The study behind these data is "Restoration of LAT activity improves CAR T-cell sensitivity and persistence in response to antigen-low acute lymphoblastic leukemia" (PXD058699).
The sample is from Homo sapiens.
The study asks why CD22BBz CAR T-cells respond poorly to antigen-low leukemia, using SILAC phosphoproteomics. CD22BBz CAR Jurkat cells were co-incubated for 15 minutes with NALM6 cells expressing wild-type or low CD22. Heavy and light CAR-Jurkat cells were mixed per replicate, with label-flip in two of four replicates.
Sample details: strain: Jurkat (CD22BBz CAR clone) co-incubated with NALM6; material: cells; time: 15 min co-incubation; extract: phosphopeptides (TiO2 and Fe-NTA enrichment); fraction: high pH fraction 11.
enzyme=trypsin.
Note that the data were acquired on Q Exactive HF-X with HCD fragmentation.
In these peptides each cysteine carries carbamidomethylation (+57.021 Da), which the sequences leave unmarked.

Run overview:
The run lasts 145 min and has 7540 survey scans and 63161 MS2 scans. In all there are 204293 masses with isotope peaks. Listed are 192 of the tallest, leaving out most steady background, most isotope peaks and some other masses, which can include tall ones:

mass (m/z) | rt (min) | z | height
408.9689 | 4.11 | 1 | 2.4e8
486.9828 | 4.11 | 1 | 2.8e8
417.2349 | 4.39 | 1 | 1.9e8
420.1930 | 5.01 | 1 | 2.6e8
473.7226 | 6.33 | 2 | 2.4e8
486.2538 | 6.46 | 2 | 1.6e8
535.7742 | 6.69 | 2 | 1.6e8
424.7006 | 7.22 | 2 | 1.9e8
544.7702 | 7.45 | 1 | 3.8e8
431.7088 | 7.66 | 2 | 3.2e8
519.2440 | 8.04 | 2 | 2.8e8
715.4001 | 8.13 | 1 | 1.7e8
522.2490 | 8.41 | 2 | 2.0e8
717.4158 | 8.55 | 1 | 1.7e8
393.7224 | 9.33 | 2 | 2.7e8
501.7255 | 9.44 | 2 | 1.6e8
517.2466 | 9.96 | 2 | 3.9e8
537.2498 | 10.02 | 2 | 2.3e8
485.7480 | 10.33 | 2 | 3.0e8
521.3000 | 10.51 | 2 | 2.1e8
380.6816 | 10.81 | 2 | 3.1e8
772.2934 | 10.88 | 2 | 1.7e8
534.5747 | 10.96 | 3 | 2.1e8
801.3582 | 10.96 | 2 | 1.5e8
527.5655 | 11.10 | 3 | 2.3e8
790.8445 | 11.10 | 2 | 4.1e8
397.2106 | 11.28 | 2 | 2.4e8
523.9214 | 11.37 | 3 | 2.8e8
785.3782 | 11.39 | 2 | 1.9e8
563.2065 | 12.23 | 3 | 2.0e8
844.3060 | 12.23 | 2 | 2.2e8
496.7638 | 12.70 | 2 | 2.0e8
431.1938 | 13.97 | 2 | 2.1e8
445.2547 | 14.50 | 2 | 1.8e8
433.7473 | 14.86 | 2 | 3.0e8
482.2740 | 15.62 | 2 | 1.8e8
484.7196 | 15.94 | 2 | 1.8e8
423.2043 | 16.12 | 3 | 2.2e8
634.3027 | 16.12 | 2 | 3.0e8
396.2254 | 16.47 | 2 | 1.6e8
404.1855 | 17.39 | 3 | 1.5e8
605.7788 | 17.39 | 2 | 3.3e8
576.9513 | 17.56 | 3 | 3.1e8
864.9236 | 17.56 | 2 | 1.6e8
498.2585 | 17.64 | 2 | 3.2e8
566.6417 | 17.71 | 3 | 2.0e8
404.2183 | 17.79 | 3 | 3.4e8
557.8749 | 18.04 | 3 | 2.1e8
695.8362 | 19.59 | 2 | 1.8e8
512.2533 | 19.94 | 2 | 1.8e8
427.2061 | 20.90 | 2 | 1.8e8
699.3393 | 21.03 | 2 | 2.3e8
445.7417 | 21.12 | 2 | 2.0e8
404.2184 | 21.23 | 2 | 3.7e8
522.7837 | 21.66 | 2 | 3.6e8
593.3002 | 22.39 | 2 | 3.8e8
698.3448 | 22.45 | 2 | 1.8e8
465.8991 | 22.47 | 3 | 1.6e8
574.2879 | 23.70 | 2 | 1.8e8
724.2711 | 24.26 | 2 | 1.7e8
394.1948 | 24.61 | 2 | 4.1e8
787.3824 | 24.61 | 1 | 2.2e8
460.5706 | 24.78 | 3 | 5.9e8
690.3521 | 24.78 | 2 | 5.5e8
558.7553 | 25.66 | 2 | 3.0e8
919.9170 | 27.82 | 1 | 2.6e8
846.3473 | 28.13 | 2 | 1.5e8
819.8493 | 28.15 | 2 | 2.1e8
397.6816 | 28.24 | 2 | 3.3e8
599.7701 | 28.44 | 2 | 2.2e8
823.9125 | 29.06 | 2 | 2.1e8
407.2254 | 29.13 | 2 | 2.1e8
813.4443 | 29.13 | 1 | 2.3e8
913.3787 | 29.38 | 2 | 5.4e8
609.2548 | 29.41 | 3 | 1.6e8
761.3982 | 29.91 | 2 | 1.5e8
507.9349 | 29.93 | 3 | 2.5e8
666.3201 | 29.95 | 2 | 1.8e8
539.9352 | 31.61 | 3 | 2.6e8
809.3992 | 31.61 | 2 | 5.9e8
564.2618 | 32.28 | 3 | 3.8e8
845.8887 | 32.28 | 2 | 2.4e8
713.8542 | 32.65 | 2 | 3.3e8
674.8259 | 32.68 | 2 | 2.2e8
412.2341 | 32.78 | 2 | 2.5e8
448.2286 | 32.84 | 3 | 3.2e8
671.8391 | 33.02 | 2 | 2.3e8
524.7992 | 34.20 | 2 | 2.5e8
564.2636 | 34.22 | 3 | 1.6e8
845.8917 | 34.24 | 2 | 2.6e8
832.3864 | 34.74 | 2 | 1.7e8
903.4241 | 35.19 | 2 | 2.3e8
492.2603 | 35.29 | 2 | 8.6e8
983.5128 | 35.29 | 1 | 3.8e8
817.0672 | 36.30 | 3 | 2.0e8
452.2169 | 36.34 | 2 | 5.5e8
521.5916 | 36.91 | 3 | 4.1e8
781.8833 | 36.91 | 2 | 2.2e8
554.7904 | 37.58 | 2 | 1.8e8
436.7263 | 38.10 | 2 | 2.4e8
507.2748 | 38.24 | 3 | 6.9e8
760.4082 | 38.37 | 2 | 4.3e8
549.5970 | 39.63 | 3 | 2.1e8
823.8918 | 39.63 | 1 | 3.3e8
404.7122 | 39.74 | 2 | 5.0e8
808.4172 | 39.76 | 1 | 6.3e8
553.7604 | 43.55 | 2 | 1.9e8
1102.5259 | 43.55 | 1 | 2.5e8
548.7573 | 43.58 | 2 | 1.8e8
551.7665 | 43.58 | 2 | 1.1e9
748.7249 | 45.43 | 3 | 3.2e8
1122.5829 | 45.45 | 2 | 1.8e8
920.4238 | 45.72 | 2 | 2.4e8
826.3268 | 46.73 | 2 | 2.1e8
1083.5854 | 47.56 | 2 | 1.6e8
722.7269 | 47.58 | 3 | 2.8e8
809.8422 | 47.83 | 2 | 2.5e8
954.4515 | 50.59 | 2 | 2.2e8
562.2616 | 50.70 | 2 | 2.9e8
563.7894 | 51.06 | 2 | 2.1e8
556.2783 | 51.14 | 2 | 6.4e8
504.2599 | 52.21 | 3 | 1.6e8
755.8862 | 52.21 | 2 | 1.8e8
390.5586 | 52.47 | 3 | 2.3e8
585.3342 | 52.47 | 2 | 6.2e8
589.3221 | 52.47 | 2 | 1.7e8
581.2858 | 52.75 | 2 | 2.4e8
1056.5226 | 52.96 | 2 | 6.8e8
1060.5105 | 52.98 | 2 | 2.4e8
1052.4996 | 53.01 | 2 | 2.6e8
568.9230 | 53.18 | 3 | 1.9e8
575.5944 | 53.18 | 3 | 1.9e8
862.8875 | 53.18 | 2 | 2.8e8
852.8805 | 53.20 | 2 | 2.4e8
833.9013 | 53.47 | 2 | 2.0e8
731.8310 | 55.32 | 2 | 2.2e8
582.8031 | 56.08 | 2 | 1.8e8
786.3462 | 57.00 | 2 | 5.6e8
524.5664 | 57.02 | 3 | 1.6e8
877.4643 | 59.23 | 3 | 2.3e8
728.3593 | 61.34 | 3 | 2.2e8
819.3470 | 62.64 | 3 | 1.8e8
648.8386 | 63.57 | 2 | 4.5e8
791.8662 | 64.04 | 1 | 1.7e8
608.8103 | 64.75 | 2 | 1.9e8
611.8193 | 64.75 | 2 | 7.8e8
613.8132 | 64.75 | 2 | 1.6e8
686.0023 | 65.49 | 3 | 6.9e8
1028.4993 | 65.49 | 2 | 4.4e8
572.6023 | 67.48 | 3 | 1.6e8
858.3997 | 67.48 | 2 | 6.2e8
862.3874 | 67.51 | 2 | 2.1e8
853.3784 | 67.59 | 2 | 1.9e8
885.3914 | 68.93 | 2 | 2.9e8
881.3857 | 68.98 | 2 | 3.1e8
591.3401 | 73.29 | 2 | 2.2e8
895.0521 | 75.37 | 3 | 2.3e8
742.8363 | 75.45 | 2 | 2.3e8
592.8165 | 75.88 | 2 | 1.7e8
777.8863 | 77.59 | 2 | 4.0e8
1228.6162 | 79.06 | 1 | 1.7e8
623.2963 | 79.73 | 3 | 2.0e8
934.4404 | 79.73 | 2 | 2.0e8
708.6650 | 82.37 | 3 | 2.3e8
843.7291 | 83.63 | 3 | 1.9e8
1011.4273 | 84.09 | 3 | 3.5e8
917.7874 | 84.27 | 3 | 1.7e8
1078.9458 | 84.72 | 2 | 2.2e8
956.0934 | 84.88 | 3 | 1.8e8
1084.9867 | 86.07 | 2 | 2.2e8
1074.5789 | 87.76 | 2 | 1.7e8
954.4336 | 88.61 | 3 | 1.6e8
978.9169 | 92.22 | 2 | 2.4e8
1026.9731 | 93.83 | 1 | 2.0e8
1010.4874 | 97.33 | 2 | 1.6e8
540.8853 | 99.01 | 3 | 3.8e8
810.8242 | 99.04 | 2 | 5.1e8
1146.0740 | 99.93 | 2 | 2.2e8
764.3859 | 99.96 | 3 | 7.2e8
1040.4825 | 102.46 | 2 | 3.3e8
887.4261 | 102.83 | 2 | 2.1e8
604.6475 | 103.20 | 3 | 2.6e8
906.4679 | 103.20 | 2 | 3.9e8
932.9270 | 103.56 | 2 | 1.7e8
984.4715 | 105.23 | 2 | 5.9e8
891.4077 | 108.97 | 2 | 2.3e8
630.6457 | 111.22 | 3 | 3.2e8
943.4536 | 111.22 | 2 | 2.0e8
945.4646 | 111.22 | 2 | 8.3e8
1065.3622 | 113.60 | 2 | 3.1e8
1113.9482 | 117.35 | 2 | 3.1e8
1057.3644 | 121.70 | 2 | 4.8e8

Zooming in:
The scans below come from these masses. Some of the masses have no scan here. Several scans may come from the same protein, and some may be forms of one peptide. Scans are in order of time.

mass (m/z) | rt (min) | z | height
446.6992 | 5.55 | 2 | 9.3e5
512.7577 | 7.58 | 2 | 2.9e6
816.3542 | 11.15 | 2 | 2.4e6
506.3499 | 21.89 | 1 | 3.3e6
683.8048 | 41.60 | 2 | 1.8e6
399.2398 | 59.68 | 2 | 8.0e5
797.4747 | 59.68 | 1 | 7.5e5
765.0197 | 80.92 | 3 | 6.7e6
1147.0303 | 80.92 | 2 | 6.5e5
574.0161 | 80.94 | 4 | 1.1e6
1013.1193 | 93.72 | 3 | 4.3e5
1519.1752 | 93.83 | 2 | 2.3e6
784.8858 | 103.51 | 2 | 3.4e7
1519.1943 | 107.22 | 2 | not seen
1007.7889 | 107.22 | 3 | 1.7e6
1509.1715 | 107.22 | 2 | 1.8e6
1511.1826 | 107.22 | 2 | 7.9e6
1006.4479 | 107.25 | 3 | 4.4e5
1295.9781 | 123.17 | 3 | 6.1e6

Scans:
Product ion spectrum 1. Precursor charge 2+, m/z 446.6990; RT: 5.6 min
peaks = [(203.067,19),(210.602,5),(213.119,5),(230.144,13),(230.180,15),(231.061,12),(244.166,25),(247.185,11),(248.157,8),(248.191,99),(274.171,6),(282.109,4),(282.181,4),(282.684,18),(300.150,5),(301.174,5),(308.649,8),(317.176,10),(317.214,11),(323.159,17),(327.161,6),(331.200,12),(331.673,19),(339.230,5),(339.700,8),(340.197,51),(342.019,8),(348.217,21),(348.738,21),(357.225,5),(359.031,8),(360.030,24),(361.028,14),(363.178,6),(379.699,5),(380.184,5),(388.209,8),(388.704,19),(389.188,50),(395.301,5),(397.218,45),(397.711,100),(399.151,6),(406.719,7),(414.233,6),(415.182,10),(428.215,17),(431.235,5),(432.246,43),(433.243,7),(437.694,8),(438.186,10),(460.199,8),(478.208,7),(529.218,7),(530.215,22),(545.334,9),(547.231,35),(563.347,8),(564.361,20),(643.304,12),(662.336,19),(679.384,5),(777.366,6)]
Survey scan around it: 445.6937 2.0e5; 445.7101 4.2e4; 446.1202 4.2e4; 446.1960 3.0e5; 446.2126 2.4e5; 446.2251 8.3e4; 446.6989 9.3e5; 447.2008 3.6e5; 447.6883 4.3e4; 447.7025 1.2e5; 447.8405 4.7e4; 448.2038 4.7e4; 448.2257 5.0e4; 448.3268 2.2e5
Identified fragments:
248.191 y2
415.182 y3
530.215 y4
662.336 y5
331.673 y5++
777.366 y6
389.188 y6++
231.061 b2
363.178 b3
478.208 b4
230.180 y2-H2O
317.214 y3-H3PO4
432.246 y4-H3PO4
564.361 y5-H3PO4
282.684 y5-H3PO4++
323.159 y5-NH3++
679.384 y6-H3PO4
340.197 y6-H3PO4++
380.184 y6-H2O++
460.199 b4-H2O
547.231 b5-H3PO4
203.067 a2
397.711 prec-H3PO4++
437.694 prec-H2O++
438.186 prec-NH3++
248.157 DK(+4) internal
Possible peptides:
1) DDK(+4)DS(ph)PK(+4)	99%

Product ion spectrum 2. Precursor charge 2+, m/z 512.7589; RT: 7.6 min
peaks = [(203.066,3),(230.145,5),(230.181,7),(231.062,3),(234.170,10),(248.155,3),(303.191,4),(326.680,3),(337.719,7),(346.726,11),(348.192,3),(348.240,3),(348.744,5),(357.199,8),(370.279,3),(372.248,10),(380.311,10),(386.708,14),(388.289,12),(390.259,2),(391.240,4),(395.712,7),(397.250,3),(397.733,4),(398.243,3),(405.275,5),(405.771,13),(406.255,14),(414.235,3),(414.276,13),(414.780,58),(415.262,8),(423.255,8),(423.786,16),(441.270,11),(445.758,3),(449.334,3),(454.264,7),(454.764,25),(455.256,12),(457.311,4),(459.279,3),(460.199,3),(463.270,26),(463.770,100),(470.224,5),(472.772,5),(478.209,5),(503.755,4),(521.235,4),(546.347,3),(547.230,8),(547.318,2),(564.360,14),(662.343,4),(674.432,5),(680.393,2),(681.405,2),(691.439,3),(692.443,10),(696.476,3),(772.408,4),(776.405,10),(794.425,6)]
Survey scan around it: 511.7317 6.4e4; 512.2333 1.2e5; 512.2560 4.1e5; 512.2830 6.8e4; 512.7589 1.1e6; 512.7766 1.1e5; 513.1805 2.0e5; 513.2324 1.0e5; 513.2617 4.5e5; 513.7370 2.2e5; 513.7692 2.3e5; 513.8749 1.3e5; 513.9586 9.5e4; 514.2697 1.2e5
Against scan 1, the neutral mass is about 132.12 Da heavier. The peaks in common include scan 1's b2 and b4. Moved by the same mass, divided by the ion's charge: scan 1's y2 to 380.311 (y3 here), y4 to 662.343 (y5 here), y5++ to 397.733 (y6++ here).
Identified fragments:
380.311 y3
547.318 y4
662.343 y5
397.733 y6++
231.062 b2
478.209 b4
449.334 y4-H3PO4
564.360 y5-H3PO4
696.476 y6-H3PO4
348.744 y6-H3PO4++
406.255 y7-H3PO4++
460.199 b4-H2O
547.230 b5-H3PO4
776.405 b7-H3PO4
203.066 a2
463.770 prec-H3PO4++
503.755 prec-H2O++
Possible peptides:
1) DDK(+4)DS(ph)PK(+4)K(+4)	99%

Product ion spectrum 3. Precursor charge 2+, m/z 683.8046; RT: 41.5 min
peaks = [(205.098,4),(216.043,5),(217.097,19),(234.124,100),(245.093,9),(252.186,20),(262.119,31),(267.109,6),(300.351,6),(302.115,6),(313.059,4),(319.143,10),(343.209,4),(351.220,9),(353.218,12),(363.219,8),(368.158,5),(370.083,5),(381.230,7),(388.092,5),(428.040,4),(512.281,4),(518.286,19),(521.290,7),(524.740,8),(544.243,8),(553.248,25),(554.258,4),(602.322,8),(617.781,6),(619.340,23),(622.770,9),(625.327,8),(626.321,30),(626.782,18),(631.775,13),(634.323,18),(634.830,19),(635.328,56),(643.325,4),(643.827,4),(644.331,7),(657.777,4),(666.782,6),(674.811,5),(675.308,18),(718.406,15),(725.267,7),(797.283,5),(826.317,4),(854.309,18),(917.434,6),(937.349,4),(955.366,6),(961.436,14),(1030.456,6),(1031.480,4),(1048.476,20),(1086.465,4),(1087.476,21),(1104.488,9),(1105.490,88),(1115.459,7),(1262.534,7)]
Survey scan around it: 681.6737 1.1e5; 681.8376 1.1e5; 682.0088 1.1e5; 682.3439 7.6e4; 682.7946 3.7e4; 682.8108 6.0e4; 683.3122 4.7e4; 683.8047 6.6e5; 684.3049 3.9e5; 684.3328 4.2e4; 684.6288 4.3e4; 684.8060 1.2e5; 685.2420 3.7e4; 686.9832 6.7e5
Identified fragments:
252.186 y2
381.230 y3
518.286 y4
619.340 y5
718.406 y6
961.436 y7
1048.476 y8
524.740 y8++
1105.490 y9
553.248 y9++
626.782 y10++
262.119 b2
319.143 b3
363.219 y3-H2O
1030.456 y8-H2O
1087.476 y9-H2O
544.243 y9-H2O++
617.781 y10-H2O++
245.093 b2-NH3
302.115 b3-NH3
234.124 a2
205.098 FG internal
267.109 HE internal
368.158 THE internal
370.083 GSY(ph)-H2O internal
388.092 GSY(ph) internal
216.043 imm(Y(ph))
Possible peptides:
1) NFGSY(ph)VTHETK(+4)	99%

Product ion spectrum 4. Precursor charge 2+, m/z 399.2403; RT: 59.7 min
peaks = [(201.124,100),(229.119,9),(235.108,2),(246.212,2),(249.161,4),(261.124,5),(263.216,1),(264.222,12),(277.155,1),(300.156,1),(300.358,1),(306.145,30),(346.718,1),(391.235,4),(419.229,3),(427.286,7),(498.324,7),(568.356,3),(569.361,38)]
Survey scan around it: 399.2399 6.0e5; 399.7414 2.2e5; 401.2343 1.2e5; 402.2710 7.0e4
Identified fragments:
264.222 y2
427.286 y3
498.324 y4
569.361 y5
229.119 b2
300.156 b3
246.212 y2-H2O
201.124 a2
235.108 AY internal
249.161 YI-CO internal
277.155 YI internal
306.145 AAY internal
419.229 IAAY internal
Possible peptides:
1) DIAAYIK(+4)	98%

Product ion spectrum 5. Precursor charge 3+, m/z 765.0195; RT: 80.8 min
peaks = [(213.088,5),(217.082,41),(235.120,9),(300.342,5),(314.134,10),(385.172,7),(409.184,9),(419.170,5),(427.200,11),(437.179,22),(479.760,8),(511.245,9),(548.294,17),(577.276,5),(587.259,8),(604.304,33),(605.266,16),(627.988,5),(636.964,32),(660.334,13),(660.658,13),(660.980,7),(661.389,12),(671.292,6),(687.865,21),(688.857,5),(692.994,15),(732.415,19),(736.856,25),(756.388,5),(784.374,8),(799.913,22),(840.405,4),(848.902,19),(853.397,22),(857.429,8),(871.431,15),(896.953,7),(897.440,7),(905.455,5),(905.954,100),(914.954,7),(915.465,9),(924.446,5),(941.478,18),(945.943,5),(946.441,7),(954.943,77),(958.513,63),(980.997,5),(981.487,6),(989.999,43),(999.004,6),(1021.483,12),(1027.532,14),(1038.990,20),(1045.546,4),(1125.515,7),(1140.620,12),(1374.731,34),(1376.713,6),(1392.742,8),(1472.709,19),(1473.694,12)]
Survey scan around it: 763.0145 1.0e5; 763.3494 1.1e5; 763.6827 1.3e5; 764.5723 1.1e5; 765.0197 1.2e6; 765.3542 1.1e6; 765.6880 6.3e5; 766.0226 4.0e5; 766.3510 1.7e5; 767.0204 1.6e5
Identified fragments:
548.294 y4
732.415 y6
958.513 y8
479.760 y8++
1125.515 y9
1472.709 y12
736.856 y12++
848.902 y14++
954.943 y16++
1038.990 y18++
692.994 y18+++
217.082 b2
314.134 b3
385.172 b4
941.478 y8-NH3
1027.532 y9-H3PO4
1140.620 y10-H3PO4
1374.731 y12-H3PO4
687.865 y12-H3PO4++
799.913 y14-H3PO4++
857.429 y15-H3PO4++
905.954 y16-H3PO4++
945.943 y16-H2O++
989.999 y18-H3PO4++
213.088 PD internal
235.120 HP internal
437.179 PDSH internal
605.266 PAPDSH internal
671.292 PDSHPH internal
946.441 y16-H2O++ iso1
Possible peptides:
1) SEPAPDSHPHLS(ph)PEALGYFR(+6)	99%

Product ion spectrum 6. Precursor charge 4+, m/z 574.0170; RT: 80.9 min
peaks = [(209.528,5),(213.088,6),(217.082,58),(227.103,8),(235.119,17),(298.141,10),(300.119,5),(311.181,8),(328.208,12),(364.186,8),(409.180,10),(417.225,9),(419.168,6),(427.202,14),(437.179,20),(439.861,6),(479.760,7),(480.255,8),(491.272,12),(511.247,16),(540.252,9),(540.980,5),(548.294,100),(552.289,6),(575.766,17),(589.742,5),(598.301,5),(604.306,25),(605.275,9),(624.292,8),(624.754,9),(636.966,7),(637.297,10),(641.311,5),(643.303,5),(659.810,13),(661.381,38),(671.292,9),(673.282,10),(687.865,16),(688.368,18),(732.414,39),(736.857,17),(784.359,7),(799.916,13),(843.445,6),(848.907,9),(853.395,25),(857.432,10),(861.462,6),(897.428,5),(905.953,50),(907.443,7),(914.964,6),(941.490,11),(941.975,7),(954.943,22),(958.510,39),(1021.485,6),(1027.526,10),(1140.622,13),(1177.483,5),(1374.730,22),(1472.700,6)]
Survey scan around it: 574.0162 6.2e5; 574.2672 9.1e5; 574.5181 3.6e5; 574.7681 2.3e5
The same neutral mass as scan 5, in a different charge state and at about the same time. Recurring here: scan 5's y4, y6, y8, y8++, y12, y12++, y14++ and y16++.
Identified fragments:
328.208 y2
491.272 y3
548.294 y4
661.381 y5
732.414 y6
861.462 y7
958.510 y8
479.760 y8++
1472.700 y12
736.857 y12++
848.907 y14++
954.943 y16++
636.966 y16+++
217.082 b2
311.181 y2-NH3
843.445 y7-H2O
941.490 y8-NH3
1027.526 y9-H3PO4
1140.622 y10-H3PO4
1374.730 y12-H3PO4
687.865 y12-H3PO4++
799.916 y14-H3PO4++
857.432 y15-H3PO4++
905.953 y16-H3PO4++
575.766 b11-H2O++
213.088 PD internal
227.103 EP internal
235.119 HP internal
298.141 EPA internal
300.119 PDS internal
437.179 PDSH internal
671.292 PDSHPH internal
637.297 y16+++ iso1
688.368 y12-H3PO4++ iso1
Possible peptides:
1) SEPAPDSHPHLS(ph)PEALGYFR(+6)	99%

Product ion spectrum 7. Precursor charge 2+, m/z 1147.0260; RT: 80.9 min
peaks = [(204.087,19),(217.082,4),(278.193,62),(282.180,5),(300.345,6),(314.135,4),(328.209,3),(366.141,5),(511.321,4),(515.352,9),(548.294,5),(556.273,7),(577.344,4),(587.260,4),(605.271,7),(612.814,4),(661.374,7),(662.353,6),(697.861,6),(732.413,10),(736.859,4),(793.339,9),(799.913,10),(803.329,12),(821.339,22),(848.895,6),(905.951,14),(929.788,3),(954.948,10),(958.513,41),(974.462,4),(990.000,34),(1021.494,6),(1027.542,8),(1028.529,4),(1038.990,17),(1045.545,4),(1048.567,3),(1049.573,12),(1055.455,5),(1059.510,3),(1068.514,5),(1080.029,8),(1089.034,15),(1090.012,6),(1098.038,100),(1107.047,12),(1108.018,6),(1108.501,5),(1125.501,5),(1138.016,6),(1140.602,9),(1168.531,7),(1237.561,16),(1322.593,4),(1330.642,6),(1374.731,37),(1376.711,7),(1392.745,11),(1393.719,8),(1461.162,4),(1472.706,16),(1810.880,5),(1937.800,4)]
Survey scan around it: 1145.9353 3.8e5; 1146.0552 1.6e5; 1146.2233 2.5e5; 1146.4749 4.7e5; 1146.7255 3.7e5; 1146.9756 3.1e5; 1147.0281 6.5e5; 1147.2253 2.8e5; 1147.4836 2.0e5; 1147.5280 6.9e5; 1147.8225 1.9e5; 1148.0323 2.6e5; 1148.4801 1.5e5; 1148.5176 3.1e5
Same neutral mass as scan 5, at another charge and at about the same time. The peaks in common include scan 5's y6, y8, y9, y12, y12++, y14++, y16++ and y18++.
Identified fragments:
328.209 y2
548.294 y4
661.374 y5
732.413 y6
958.513 y8
1125.501 y9
1472.706 y12
736.859 y12++
848.895 y14++
954.948 y16++
1038.990 y18++
217.082 b2
314.135 b3
821.339 b8
1055.455 b10
1168.531 b11
1027.542 y9-H3PO4
1108.501 y9-NH3
1140.602 y10-H3PO4
1374.731 y12-H3PO4
799.913 y14-H3PO4++
1810.880 y16-H3PO4
905.951 y16-H3PO4++
990.000 y18-H3PO4++
803.329 b8-H2O
1237.561 b12-H3PO4
1098.038 prec-H3PO4++
1138.016 prec-H2O++
605.271 PAPDSH internal
Possible peptides:
1) SEPAPDSHPHLS(ph)PEALGYFR(+6)	99%

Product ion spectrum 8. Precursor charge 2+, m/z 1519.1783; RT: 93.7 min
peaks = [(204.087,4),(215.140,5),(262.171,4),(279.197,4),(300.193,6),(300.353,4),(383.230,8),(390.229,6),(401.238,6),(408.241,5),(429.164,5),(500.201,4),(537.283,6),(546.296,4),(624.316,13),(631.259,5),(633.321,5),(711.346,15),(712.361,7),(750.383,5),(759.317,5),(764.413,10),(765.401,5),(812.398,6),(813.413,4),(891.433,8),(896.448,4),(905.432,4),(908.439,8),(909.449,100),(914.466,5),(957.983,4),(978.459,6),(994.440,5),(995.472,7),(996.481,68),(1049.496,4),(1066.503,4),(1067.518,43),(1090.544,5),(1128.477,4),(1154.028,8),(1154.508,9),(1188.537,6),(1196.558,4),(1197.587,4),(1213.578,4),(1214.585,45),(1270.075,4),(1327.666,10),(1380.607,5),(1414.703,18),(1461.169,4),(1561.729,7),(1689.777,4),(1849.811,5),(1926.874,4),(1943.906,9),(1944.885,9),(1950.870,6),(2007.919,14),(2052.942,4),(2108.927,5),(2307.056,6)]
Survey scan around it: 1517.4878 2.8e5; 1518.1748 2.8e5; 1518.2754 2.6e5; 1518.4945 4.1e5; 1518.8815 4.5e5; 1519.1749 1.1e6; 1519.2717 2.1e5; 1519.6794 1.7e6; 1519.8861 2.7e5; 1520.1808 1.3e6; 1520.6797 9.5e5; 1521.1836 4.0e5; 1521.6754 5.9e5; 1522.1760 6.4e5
Identified fragments:
279.197 y2
408.241 y3
537.283 y4
624.316 y5
711.346 y6
812.398 y7
909.449 y8
996.481 y9
1067.518 y10
1214.585 y11
1327.666 y12
1414.703 y13
1561.729 y14
1689.777 y15
1849.811 y16
1950.870 y17
2007.919 y18
2108.927 y19
2307.056 y21
1154.028 y21++
300.193 b3
401.238 b4
1188.537 b11
262.171 y2-NH3
390.229 y3-H2O
891.433 y8-H2O
978.459 y9-H2O
1049.496 y10-H2O
1196.558 y11-H2O
1270.075 y23-H3PO4++
383.230 b4-H2O
546.296 b5-H2O
633.321 b6-H3PO4
1090.544 b11-H3PO4
1943.906 b18-H3PO4
215.140 IT internal
631.259 PTSSEE internal
Possible peptides:
1) SVITYS(ph)PTTGTCQM(ox)SLFASPTSSEEQK(+4)	99%

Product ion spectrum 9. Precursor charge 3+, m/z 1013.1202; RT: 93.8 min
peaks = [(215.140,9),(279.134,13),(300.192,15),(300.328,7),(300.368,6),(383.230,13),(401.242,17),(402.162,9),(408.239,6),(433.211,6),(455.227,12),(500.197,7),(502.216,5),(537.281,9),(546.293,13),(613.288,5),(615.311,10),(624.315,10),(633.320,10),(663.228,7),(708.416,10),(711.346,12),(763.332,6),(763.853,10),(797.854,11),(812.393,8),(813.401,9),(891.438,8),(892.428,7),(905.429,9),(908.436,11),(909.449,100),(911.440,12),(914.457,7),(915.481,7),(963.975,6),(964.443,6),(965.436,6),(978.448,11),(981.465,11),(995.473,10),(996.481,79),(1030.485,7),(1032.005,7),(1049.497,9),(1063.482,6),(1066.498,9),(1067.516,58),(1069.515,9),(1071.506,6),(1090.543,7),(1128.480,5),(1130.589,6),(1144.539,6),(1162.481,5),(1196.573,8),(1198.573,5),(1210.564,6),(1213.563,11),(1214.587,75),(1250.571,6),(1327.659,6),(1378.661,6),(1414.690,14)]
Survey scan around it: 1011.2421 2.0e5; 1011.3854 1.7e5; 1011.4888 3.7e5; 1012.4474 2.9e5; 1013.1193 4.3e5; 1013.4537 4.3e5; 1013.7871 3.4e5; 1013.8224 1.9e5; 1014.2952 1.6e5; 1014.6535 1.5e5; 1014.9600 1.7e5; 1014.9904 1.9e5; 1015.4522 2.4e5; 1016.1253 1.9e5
The same neutral mass as scan 8, at another charge and at about the same time. The peaks in common include scan 8's y6, y7, y8, y9, y10, y11, y12 and y13.
Identified fragments:
408.239 y3
537.281 y4
624.315 y5
711.346 y6
812.393 y7
909.449 y8
455.227 y8++
996.481 y9
1067.516 y10
1214.587 y11
1327.659 y12
1414.690 y13
300.192 b3
401.242 b4
891.438 y8-H2O
892.428 y8-NH3
1049.497 y10-H2O
1196.573 y11-H2O
383.230 b4-H2O
546.293 b5-H2O
633.320 b6-H3PO4
1090.543 b11-H3PO4
1250.571 b12-H3PO4
215.140 IT internal
502.216 PTSSE internal
Possible peptides:
1) SVITYS(ph)PTTGTCQM(ox)SLFASPTSSEEQK(+4)	70%
2) SVITYSPT(ph)TGTCQM(ox)SLFASPTSSEEQK(+4)	10%
3) SVITYSPTT(ph)GTCQM(ox)SLFASPTSSEEQK(+4)	10%
4) SVITYSPTTGT(ph)CQM(ox)SLFASPTSSEEQK(+4)	5%

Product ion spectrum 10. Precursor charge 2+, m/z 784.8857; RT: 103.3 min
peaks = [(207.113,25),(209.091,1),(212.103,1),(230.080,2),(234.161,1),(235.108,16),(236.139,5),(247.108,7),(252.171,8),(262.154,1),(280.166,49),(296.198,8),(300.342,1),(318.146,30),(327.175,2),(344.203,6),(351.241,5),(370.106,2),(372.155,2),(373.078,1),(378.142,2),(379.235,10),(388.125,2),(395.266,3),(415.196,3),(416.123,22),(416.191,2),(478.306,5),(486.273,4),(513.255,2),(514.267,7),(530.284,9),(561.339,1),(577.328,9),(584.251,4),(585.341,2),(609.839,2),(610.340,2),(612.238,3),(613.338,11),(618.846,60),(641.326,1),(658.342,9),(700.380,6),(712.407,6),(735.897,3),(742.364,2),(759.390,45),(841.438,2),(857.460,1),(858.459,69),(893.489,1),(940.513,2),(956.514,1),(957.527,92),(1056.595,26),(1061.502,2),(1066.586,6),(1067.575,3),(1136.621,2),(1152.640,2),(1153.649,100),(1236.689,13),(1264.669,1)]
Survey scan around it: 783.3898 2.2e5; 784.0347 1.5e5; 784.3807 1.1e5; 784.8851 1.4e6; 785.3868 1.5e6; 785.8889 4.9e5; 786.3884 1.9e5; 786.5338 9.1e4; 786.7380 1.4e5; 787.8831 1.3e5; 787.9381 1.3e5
Identified fragments:
344.203 y2
530.284 y3
658.342 y4
759.390 y5
858.459 y6
957.527 y7
1056.595 y8
1153.649 y9
577.328 y9++
235.108 b2
416.123 b3
327.175 y2-NH3
513.255 y3-NH3
742.364 y5-NH3
841.438 y6-NH3
1136.621 y9-NH3
1236.689 y10-H3PO4
618.846 y10-H3PO4++
700.380 y11-H3PO4++
318.146 b3-H3PO4
415.196 b4-H3PO4
514.267 b5-H3PO4
613.338 b6-H3PO4
712.407 b7-H3PO4
207.113 a2
388.125 a3
735.897 prec-H3PO4++
296.198 PVV internal
378.142 T(ph)PV internal
395.266 PVVV internal
416.191 TQW internal
Possible peptides:
1) AYT(ph)PVVVTQWYR(+6)	99%

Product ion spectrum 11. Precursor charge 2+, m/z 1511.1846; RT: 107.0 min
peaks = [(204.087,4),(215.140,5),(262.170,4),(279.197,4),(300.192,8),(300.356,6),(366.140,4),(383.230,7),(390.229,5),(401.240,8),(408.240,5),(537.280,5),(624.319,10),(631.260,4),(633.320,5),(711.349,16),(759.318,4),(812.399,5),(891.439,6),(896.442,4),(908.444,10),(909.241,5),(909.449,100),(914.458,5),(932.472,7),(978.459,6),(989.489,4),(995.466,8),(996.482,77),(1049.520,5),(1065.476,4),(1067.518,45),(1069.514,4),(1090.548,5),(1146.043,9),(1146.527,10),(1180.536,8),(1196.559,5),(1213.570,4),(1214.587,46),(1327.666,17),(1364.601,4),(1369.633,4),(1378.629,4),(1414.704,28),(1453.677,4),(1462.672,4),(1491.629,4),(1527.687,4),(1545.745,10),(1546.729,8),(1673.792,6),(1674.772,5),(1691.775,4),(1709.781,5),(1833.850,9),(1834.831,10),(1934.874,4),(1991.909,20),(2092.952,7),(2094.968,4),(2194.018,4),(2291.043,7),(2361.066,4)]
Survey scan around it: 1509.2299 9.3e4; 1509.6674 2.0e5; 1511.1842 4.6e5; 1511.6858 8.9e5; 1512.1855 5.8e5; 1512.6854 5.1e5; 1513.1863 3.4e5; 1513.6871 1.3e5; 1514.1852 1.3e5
Against scan 8, this peptide measures about 15.99 Da lighter. The peaks in common include scan 8's y6, y7, y8, y9, y10, y11, y12 and y13. Shifted by that mass: that scan's y14 to 1545.745, y15 to 1673.792, y16 to 1833.850, y17 to 1934.874, y18 to 1991.909.
Identified fragments:
279.197 y2
408.240 y3
537.280 y4
624.319 y5
711.349 y6
812.399 y7
909.449 y8
996.482 y9
1067.518 y10
1214.587 y11
1327.666 y12
1414.704 y13
1545.745 y14
1673.792 y15
1833.850 y16
1934.874 y17
1991.909 y18
2092.952 y19
2194.018 y20
2291.043 y21
300.192 b3
401.240 b4
262.170 y2-NH3
390.229 y3-H2O
891.439 y8-H2O
1180.536 y22-H3PO4++
383.230 b4-H2O
633.320 b6-H3PO4
932.472 b9-H3PO4
989.489 b10-H3PO4
1090.548 b11-H3PO4
1378.629 b13-H3PO4
1709.781 b16-H3PO4
215.140 IT internal
631.260 PTSSEE internal
Possible peptides:
1) SVITYS(ph)PTTGTCQMSLFASPTSSEEQK(+4)	99%

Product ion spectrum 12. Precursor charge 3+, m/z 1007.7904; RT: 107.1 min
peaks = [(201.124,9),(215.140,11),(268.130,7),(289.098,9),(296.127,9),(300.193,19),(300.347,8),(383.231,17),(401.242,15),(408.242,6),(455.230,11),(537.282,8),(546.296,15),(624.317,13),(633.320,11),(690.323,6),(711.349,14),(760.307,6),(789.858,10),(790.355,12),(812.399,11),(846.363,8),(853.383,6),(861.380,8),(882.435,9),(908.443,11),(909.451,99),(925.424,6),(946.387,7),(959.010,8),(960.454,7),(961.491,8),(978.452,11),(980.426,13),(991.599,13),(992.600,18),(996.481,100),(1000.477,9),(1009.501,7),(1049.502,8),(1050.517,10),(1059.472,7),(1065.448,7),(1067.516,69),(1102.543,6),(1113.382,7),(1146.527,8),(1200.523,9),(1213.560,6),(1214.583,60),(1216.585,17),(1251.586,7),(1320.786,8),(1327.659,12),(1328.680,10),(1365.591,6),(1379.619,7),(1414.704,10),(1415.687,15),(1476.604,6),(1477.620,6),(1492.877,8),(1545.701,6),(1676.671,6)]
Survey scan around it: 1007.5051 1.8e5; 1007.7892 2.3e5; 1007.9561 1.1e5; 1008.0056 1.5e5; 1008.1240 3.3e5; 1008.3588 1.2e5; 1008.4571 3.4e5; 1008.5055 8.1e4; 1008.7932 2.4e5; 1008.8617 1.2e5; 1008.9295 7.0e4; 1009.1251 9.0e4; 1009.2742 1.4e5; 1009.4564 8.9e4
The same neutral mass as scan 11, in a different charge state and at about the same time. Shared peaks include scan 11's y6, y7, y8, y9, y10, y11, y12 and y13.
Identified fragments:
408.242 y3
537.282 y4
624.317 y5
711.349 y6
812.399 y7
909.451 y8
455.230 y8++
996.481 y9
1067.516 y10
1214.583 y11
1327.659 y12
1414.704 y13
300.193 b3
401.242 b4
1476.604 b13
1049.502 y10-H2O
383.231 b4-H2O
546.296 b5-H2O
633.320 b6-H3PO4
1676.671 b15-H2O
201.124 SL internal
215.140 IT internal
289.098 CQ internal
1477.620 b13 iso1
Possible peptides:
1) SVITYS(ph)PTTGTCQMSLFASPTSSEEQK(+4)	65%
2) SVITYSPT(ph)TGTCQMSLFASPTSSEEQK(+4)	10%
3) SVITYSPTT(ph)GTCQMSLFASPTSSEEQK(+4)	10%
4) SVITYSPTTGT(ph)CQMSLFASPTSSEEQK(+4)	10%

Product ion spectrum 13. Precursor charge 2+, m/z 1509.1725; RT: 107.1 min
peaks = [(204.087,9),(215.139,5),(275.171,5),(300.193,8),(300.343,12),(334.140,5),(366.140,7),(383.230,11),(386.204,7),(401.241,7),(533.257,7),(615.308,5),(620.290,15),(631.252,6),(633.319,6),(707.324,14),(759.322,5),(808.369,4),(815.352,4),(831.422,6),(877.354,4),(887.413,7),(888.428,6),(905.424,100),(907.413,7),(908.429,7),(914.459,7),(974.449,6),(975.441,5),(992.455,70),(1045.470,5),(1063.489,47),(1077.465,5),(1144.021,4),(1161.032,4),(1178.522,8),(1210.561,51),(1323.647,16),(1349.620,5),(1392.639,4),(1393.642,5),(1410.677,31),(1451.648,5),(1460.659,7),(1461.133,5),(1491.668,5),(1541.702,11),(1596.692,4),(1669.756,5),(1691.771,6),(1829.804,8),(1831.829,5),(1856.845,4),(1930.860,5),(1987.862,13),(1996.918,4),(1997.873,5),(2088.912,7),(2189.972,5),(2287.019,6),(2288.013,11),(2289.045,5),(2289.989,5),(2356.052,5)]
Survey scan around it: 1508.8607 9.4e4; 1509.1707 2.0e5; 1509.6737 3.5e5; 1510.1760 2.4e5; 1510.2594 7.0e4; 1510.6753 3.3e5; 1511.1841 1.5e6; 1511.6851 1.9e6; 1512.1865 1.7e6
Compared with scan 11, this peptide measures about 4.02 Da lighter. Recurring here: that scan's b3 and b4. Shifted by that mass: scan 11's y2 to 275.171, y4 to 533.257, y5 to 620.290, y6 to 707.324, y7 to 808.369.
Identified fragments:
275.171 y2
533.257 y4
620.290 y5
707.324 y6
808.369 y7
905.424 y8
992.455 y9
1063.489 y10
1210.561 y11
1323.647 y12
1410.677 y13
1541.702 y14
1669.756 y15
1829.804 y16
1930.860 y17
1987.862 y18
2088.912 y19
2189.972 y20
2287.019 y21
1144.021 y21++
300.193 b3
401.241 b4
386.204 y3-H2O
887.413 y8-H2O
974.449 y9-H2O
975.441 y9-NH3
1045.470 y10-H2O
1393.642 y13-NH3
2356.052 y22-H3PO4
1178.522 y22-H3PO4++
383.230 b4-H2O
633.319 b6-H3PO4
831.422 b8-H3PO4
1596.692 b15-H3PO4
1856.845 b17-H3PO4
215.139 IT internal
2288.013 y21 iso1
Possible peptides:
1) SVITYS(ph)PTTGTCQMSLFASPTSSEEQK	99%

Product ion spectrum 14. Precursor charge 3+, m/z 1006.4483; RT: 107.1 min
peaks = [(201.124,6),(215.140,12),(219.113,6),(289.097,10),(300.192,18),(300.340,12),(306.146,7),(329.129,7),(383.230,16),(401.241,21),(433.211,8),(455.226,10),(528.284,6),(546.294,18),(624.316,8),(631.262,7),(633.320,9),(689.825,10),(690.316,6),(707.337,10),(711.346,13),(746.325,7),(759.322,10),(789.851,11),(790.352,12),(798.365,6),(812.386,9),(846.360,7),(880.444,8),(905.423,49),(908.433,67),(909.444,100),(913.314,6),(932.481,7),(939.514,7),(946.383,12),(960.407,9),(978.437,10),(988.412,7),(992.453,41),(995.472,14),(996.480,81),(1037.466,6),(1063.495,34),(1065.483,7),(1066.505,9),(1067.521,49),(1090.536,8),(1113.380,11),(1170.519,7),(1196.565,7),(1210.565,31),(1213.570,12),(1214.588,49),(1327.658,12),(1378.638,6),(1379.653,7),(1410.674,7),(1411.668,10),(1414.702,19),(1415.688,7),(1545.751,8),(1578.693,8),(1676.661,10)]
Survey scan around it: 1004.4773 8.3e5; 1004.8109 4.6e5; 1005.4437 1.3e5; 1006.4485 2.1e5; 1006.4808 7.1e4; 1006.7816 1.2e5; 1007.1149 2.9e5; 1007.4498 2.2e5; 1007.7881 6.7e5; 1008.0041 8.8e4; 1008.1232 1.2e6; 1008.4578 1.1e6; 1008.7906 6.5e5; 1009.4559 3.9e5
Same neutral mass as scan 13, in a different charge state and at about the same time. The peaks in common include scan 13's b3, b4, y8, y9, y10, y11 and y13.
Identified fragments:
905.423 y8
992.453 y9
1063.495 y10
1210.565 y11
1410.674 y13
300.192 b3
401.241 b4
790.352 y7-H2O
383.230 b4-H2O
546.294 b5-H2O
633.320 b6-H3PO4
932.481 b9-H3PO4
1090.536 b11-H3PO4
1170.519 b11-H2O
1378.638 b13-H3PO4
1676.661 b15-H2O
306.146 FAS internal
631.262 PTSSEE internal
1379.653 b13-H3PO4 iso1
1411.668 y13 iso1
Possible peptides:
1) SVITYS(ph)PTTGTCQMSLFASPTSSEEQK	70%
2) SVITYSPT(ph)TGTCQMSLFASPTSSEEQK	10%
3) SVITYSPTT(ph)GTCQMSLFASPTSSEEQK	5%

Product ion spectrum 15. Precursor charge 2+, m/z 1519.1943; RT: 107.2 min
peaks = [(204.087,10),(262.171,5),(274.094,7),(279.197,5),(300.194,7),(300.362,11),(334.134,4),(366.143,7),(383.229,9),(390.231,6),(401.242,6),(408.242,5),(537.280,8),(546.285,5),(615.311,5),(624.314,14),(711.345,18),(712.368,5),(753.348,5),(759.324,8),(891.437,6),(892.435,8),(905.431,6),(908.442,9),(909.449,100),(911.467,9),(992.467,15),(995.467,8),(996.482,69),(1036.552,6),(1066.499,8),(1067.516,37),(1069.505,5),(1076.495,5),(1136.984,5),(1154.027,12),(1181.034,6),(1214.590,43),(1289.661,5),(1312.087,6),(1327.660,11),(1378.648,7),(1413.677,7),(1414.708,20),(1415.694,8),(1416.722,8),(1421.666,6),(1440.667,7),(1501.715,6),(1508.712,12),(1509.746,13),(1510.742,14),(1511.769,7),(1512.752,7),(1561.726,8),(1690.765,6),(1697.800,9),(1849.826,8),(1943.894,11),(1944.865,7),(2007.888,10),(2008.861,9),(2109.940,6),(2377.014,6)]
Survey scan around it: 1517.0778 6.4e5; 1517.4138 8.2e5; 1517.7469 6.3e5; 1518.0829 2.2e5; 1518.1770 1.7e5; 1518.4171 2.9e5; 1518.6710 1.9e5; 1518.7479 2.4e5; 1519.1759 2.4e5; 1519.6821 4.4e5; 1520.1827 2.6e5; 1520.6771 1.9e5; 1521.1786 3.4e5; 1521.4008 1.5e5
Same precursor as scan 8, but 14 min later. Shared peaks include scan 8's y10, y11, y12, y13, y14, y16, y18 and y21++.
Identified fragments:
279.197 y2
408.242 y3
537.280 y4
624.314 y5
711.345 y6
909.449 y8
996.482 y9
1067.516 y10
1214.590 y11
1327.660 y12
1414.708 y13
1561.726 y14
1849.826 y16
2007.888 y18
1154.027 y21++
300.194 b3
401.242 b4
262.171 y2-NH3
390.231 y3-H2O
891.437 y8-H2O
892.435 y8-NH3
383.229 b4-H2O
546.285 b5-H2O
1378.648 b13-H3PO4
1943.894 b18-H3PO4
Possible peptides:
1) SVITYS(ph)PTTGTCQM(ox)SLFASPTSSEEQK(+4)	90%

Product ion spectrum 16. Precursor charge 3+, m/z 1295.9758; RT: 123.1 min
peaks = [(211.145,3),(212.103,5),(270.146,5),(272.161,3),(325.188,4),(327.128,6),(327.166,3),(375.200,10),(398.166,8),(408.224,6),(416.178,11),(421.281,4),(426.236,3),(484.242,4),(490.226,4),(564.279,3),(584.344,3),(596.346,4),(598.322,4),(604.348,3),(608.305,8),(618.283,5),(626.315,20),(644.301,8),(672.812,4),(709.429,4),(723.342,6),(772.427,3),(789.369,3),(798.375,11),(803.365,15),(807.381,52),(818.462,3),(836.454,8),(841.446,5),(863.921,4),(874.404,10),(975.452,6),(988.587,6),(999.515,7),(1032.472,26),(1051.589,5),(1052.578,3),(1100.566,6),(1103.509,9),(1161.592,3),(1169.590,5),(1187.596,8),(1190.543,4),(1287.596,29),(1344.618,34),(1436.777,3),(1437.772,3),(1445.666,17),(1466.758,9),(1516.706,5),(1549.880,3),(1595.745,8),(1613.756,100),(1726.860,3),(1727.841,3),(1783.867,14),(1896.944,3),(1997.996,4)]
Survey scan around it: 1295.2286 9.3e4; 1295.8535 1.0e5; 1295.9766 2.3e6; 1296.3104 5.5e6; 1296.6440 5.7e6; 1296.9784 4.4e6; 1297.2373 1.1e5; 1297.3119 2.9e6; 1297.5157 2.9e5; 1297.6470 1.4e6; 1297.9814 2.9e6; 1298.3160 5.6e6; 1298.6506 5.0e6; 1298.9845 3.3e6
Identified fragments:
375.200 y3
490.226 y4
618.283 y5
803.365 y7
874.404 y8
975.452 y9
1032.472 y10
1103.509 y11
1190.543 y12
1287.596 y13
644.301 y13++
1344.618 y14
672.812 y14++
1445.666 y15
723.342 y15++
1516.706 y16
1613.756 y17
807.381 y17++
863.921 y18++
1783.867 y19
1896.944 y20
1997.996 y21
1161.592 y24++
416.178 b5
626.315 b7
836.454 b9
999.515 b10
1100.566 b11
1187.596 b12
1595.745 y17-H2O
798.375 y17-H2O++
327.128 b4-H2O
398.166 b5-H2O
608.305 b7-H2O
1169.590 b12-H2O
1466.758 b15-H3PO4
598.322 a7
211.145 PL internal
212.103 PN internal
270.146 PAT internal
272.161 TLG internal
325.188 LPN internal
327.166 SAAP internal
421.281 PLPL internal
426.236 PNIT internal
584.344 PLPLY internal
596.346 PNITLG internal
Possible peptides:
1) EGSAAPLPLYTSPS(ph)LPNITLGLPATGPSAGTAGQQDAER	85%
2) EGSAAPLPLYTS(ph)PSLPNITLGLPATGPSAGTAGQQDAER	10%

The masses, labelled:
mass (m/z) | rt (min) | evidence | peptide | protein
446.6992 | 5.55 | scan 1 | DDK(+4)DS(ph)PK(+4) | ATP1A3
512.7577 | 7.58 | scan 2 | DDK(+4)DS(ph)PK(+4)K(+4) | ATP1A3
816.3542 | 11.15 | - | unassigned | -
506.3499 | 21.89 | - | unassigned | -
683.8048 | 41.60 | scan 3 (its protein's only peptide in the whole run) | NFGSY(ph)VTHETK(+4) | DYNLL2 (or a close relative) (rests on one peptide)
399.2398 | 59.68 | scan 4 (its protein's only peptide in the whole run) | DIAAYIK(+4) | DYNLL2 (rests on one peptide)
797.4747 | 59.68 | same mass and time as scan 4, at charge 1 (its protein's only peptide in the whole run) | DIAAYIK(+4) | DYNLL2 (rests on one peptide)
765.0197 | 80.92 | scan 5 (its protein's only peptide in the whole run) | SEPAPDSHPHLS(ph)PEALGYFR(+6) | NOP9 (rests on one peptide)
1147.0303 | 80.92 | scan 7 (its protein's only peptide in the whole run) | SEPAPDSHPHLS(ph)PEALGYFR(+6) | NOP9 (rests on one peptide)
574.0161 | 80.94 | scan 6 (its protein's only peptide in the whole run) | SEPAPDSHPHLS(ph)PEALGYFR(+6) | NOP9 (rests on one peptide)
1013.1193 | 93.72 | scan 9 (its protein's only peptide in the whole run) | SVITYS(ph)PTTGTCQM(ox)SLFASPTSSEEQK(+4) (site uncertain) | ITGB3BP (rests on one peptide)
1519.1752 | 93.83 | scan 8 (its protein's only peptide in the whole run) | SVITYS(ph)PTTGTCQM(ox)SLFASPTSSEEQK(+4) | ITGB3BP (rests on one peptide)
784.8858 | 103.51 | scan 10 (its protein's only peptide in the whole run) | AYT(ph)PVVVTQWYR(+6) | CDK11A (rests on one peptide)
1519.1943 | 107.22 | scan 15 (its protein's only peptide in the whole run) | SVITYS(ph)PTTGTCQM(ox)SLFASPTSSEEQK(+4) | ITGB3BP (rests on one peptide)
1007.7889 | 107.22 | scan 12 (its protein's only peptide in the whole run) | SVITYS(ph)PTTGTCQMSLFASPTSSEEQK(+4) (site uncertain) | ITGB3BP (rests on one peptide)
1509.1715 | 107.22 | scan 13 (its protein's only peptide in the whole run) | SVITYS(ph)PTTGTCQMSLFASPTSSEEQK | ITGB3BP (rests on one peptide)
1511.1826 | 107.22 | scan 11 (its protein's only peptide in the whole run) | SVITYS(ph)PTTGTCQMSLFASPTSSEEQK(+4) | ITGB3BP (rests on one peptide)
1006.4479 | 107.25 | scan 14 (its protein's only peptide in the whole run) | SVITYS(ph)PTTGTCQMSLFASPTSSEEQK (site uncertain) | ITGB3BP (rests on one peptide)
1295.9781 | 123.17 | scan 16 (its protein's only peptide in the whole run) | EGSAAPLPLYTSPS(ph)LPNITLGLPATGPSAGTAGQQDAER (site uncertain) | HDAC4 (rests on one peptide)

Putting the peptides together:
- Scans 1 and 2: 2 peptides of Sodium/potassium-transporting ATPase subunit alpha-3 (ATP1A3, P13637). These scans cover residues 6-13 of its 1013 residues.
- Scans 3 and 4: 2 peptides of Dynein light chain 2, cytoplasmic (DYNLL2, Q96FJ2). These scans cover residues 37-43 and 61-71 of its 89 residues. 1 of the peptides could also come from a close relative.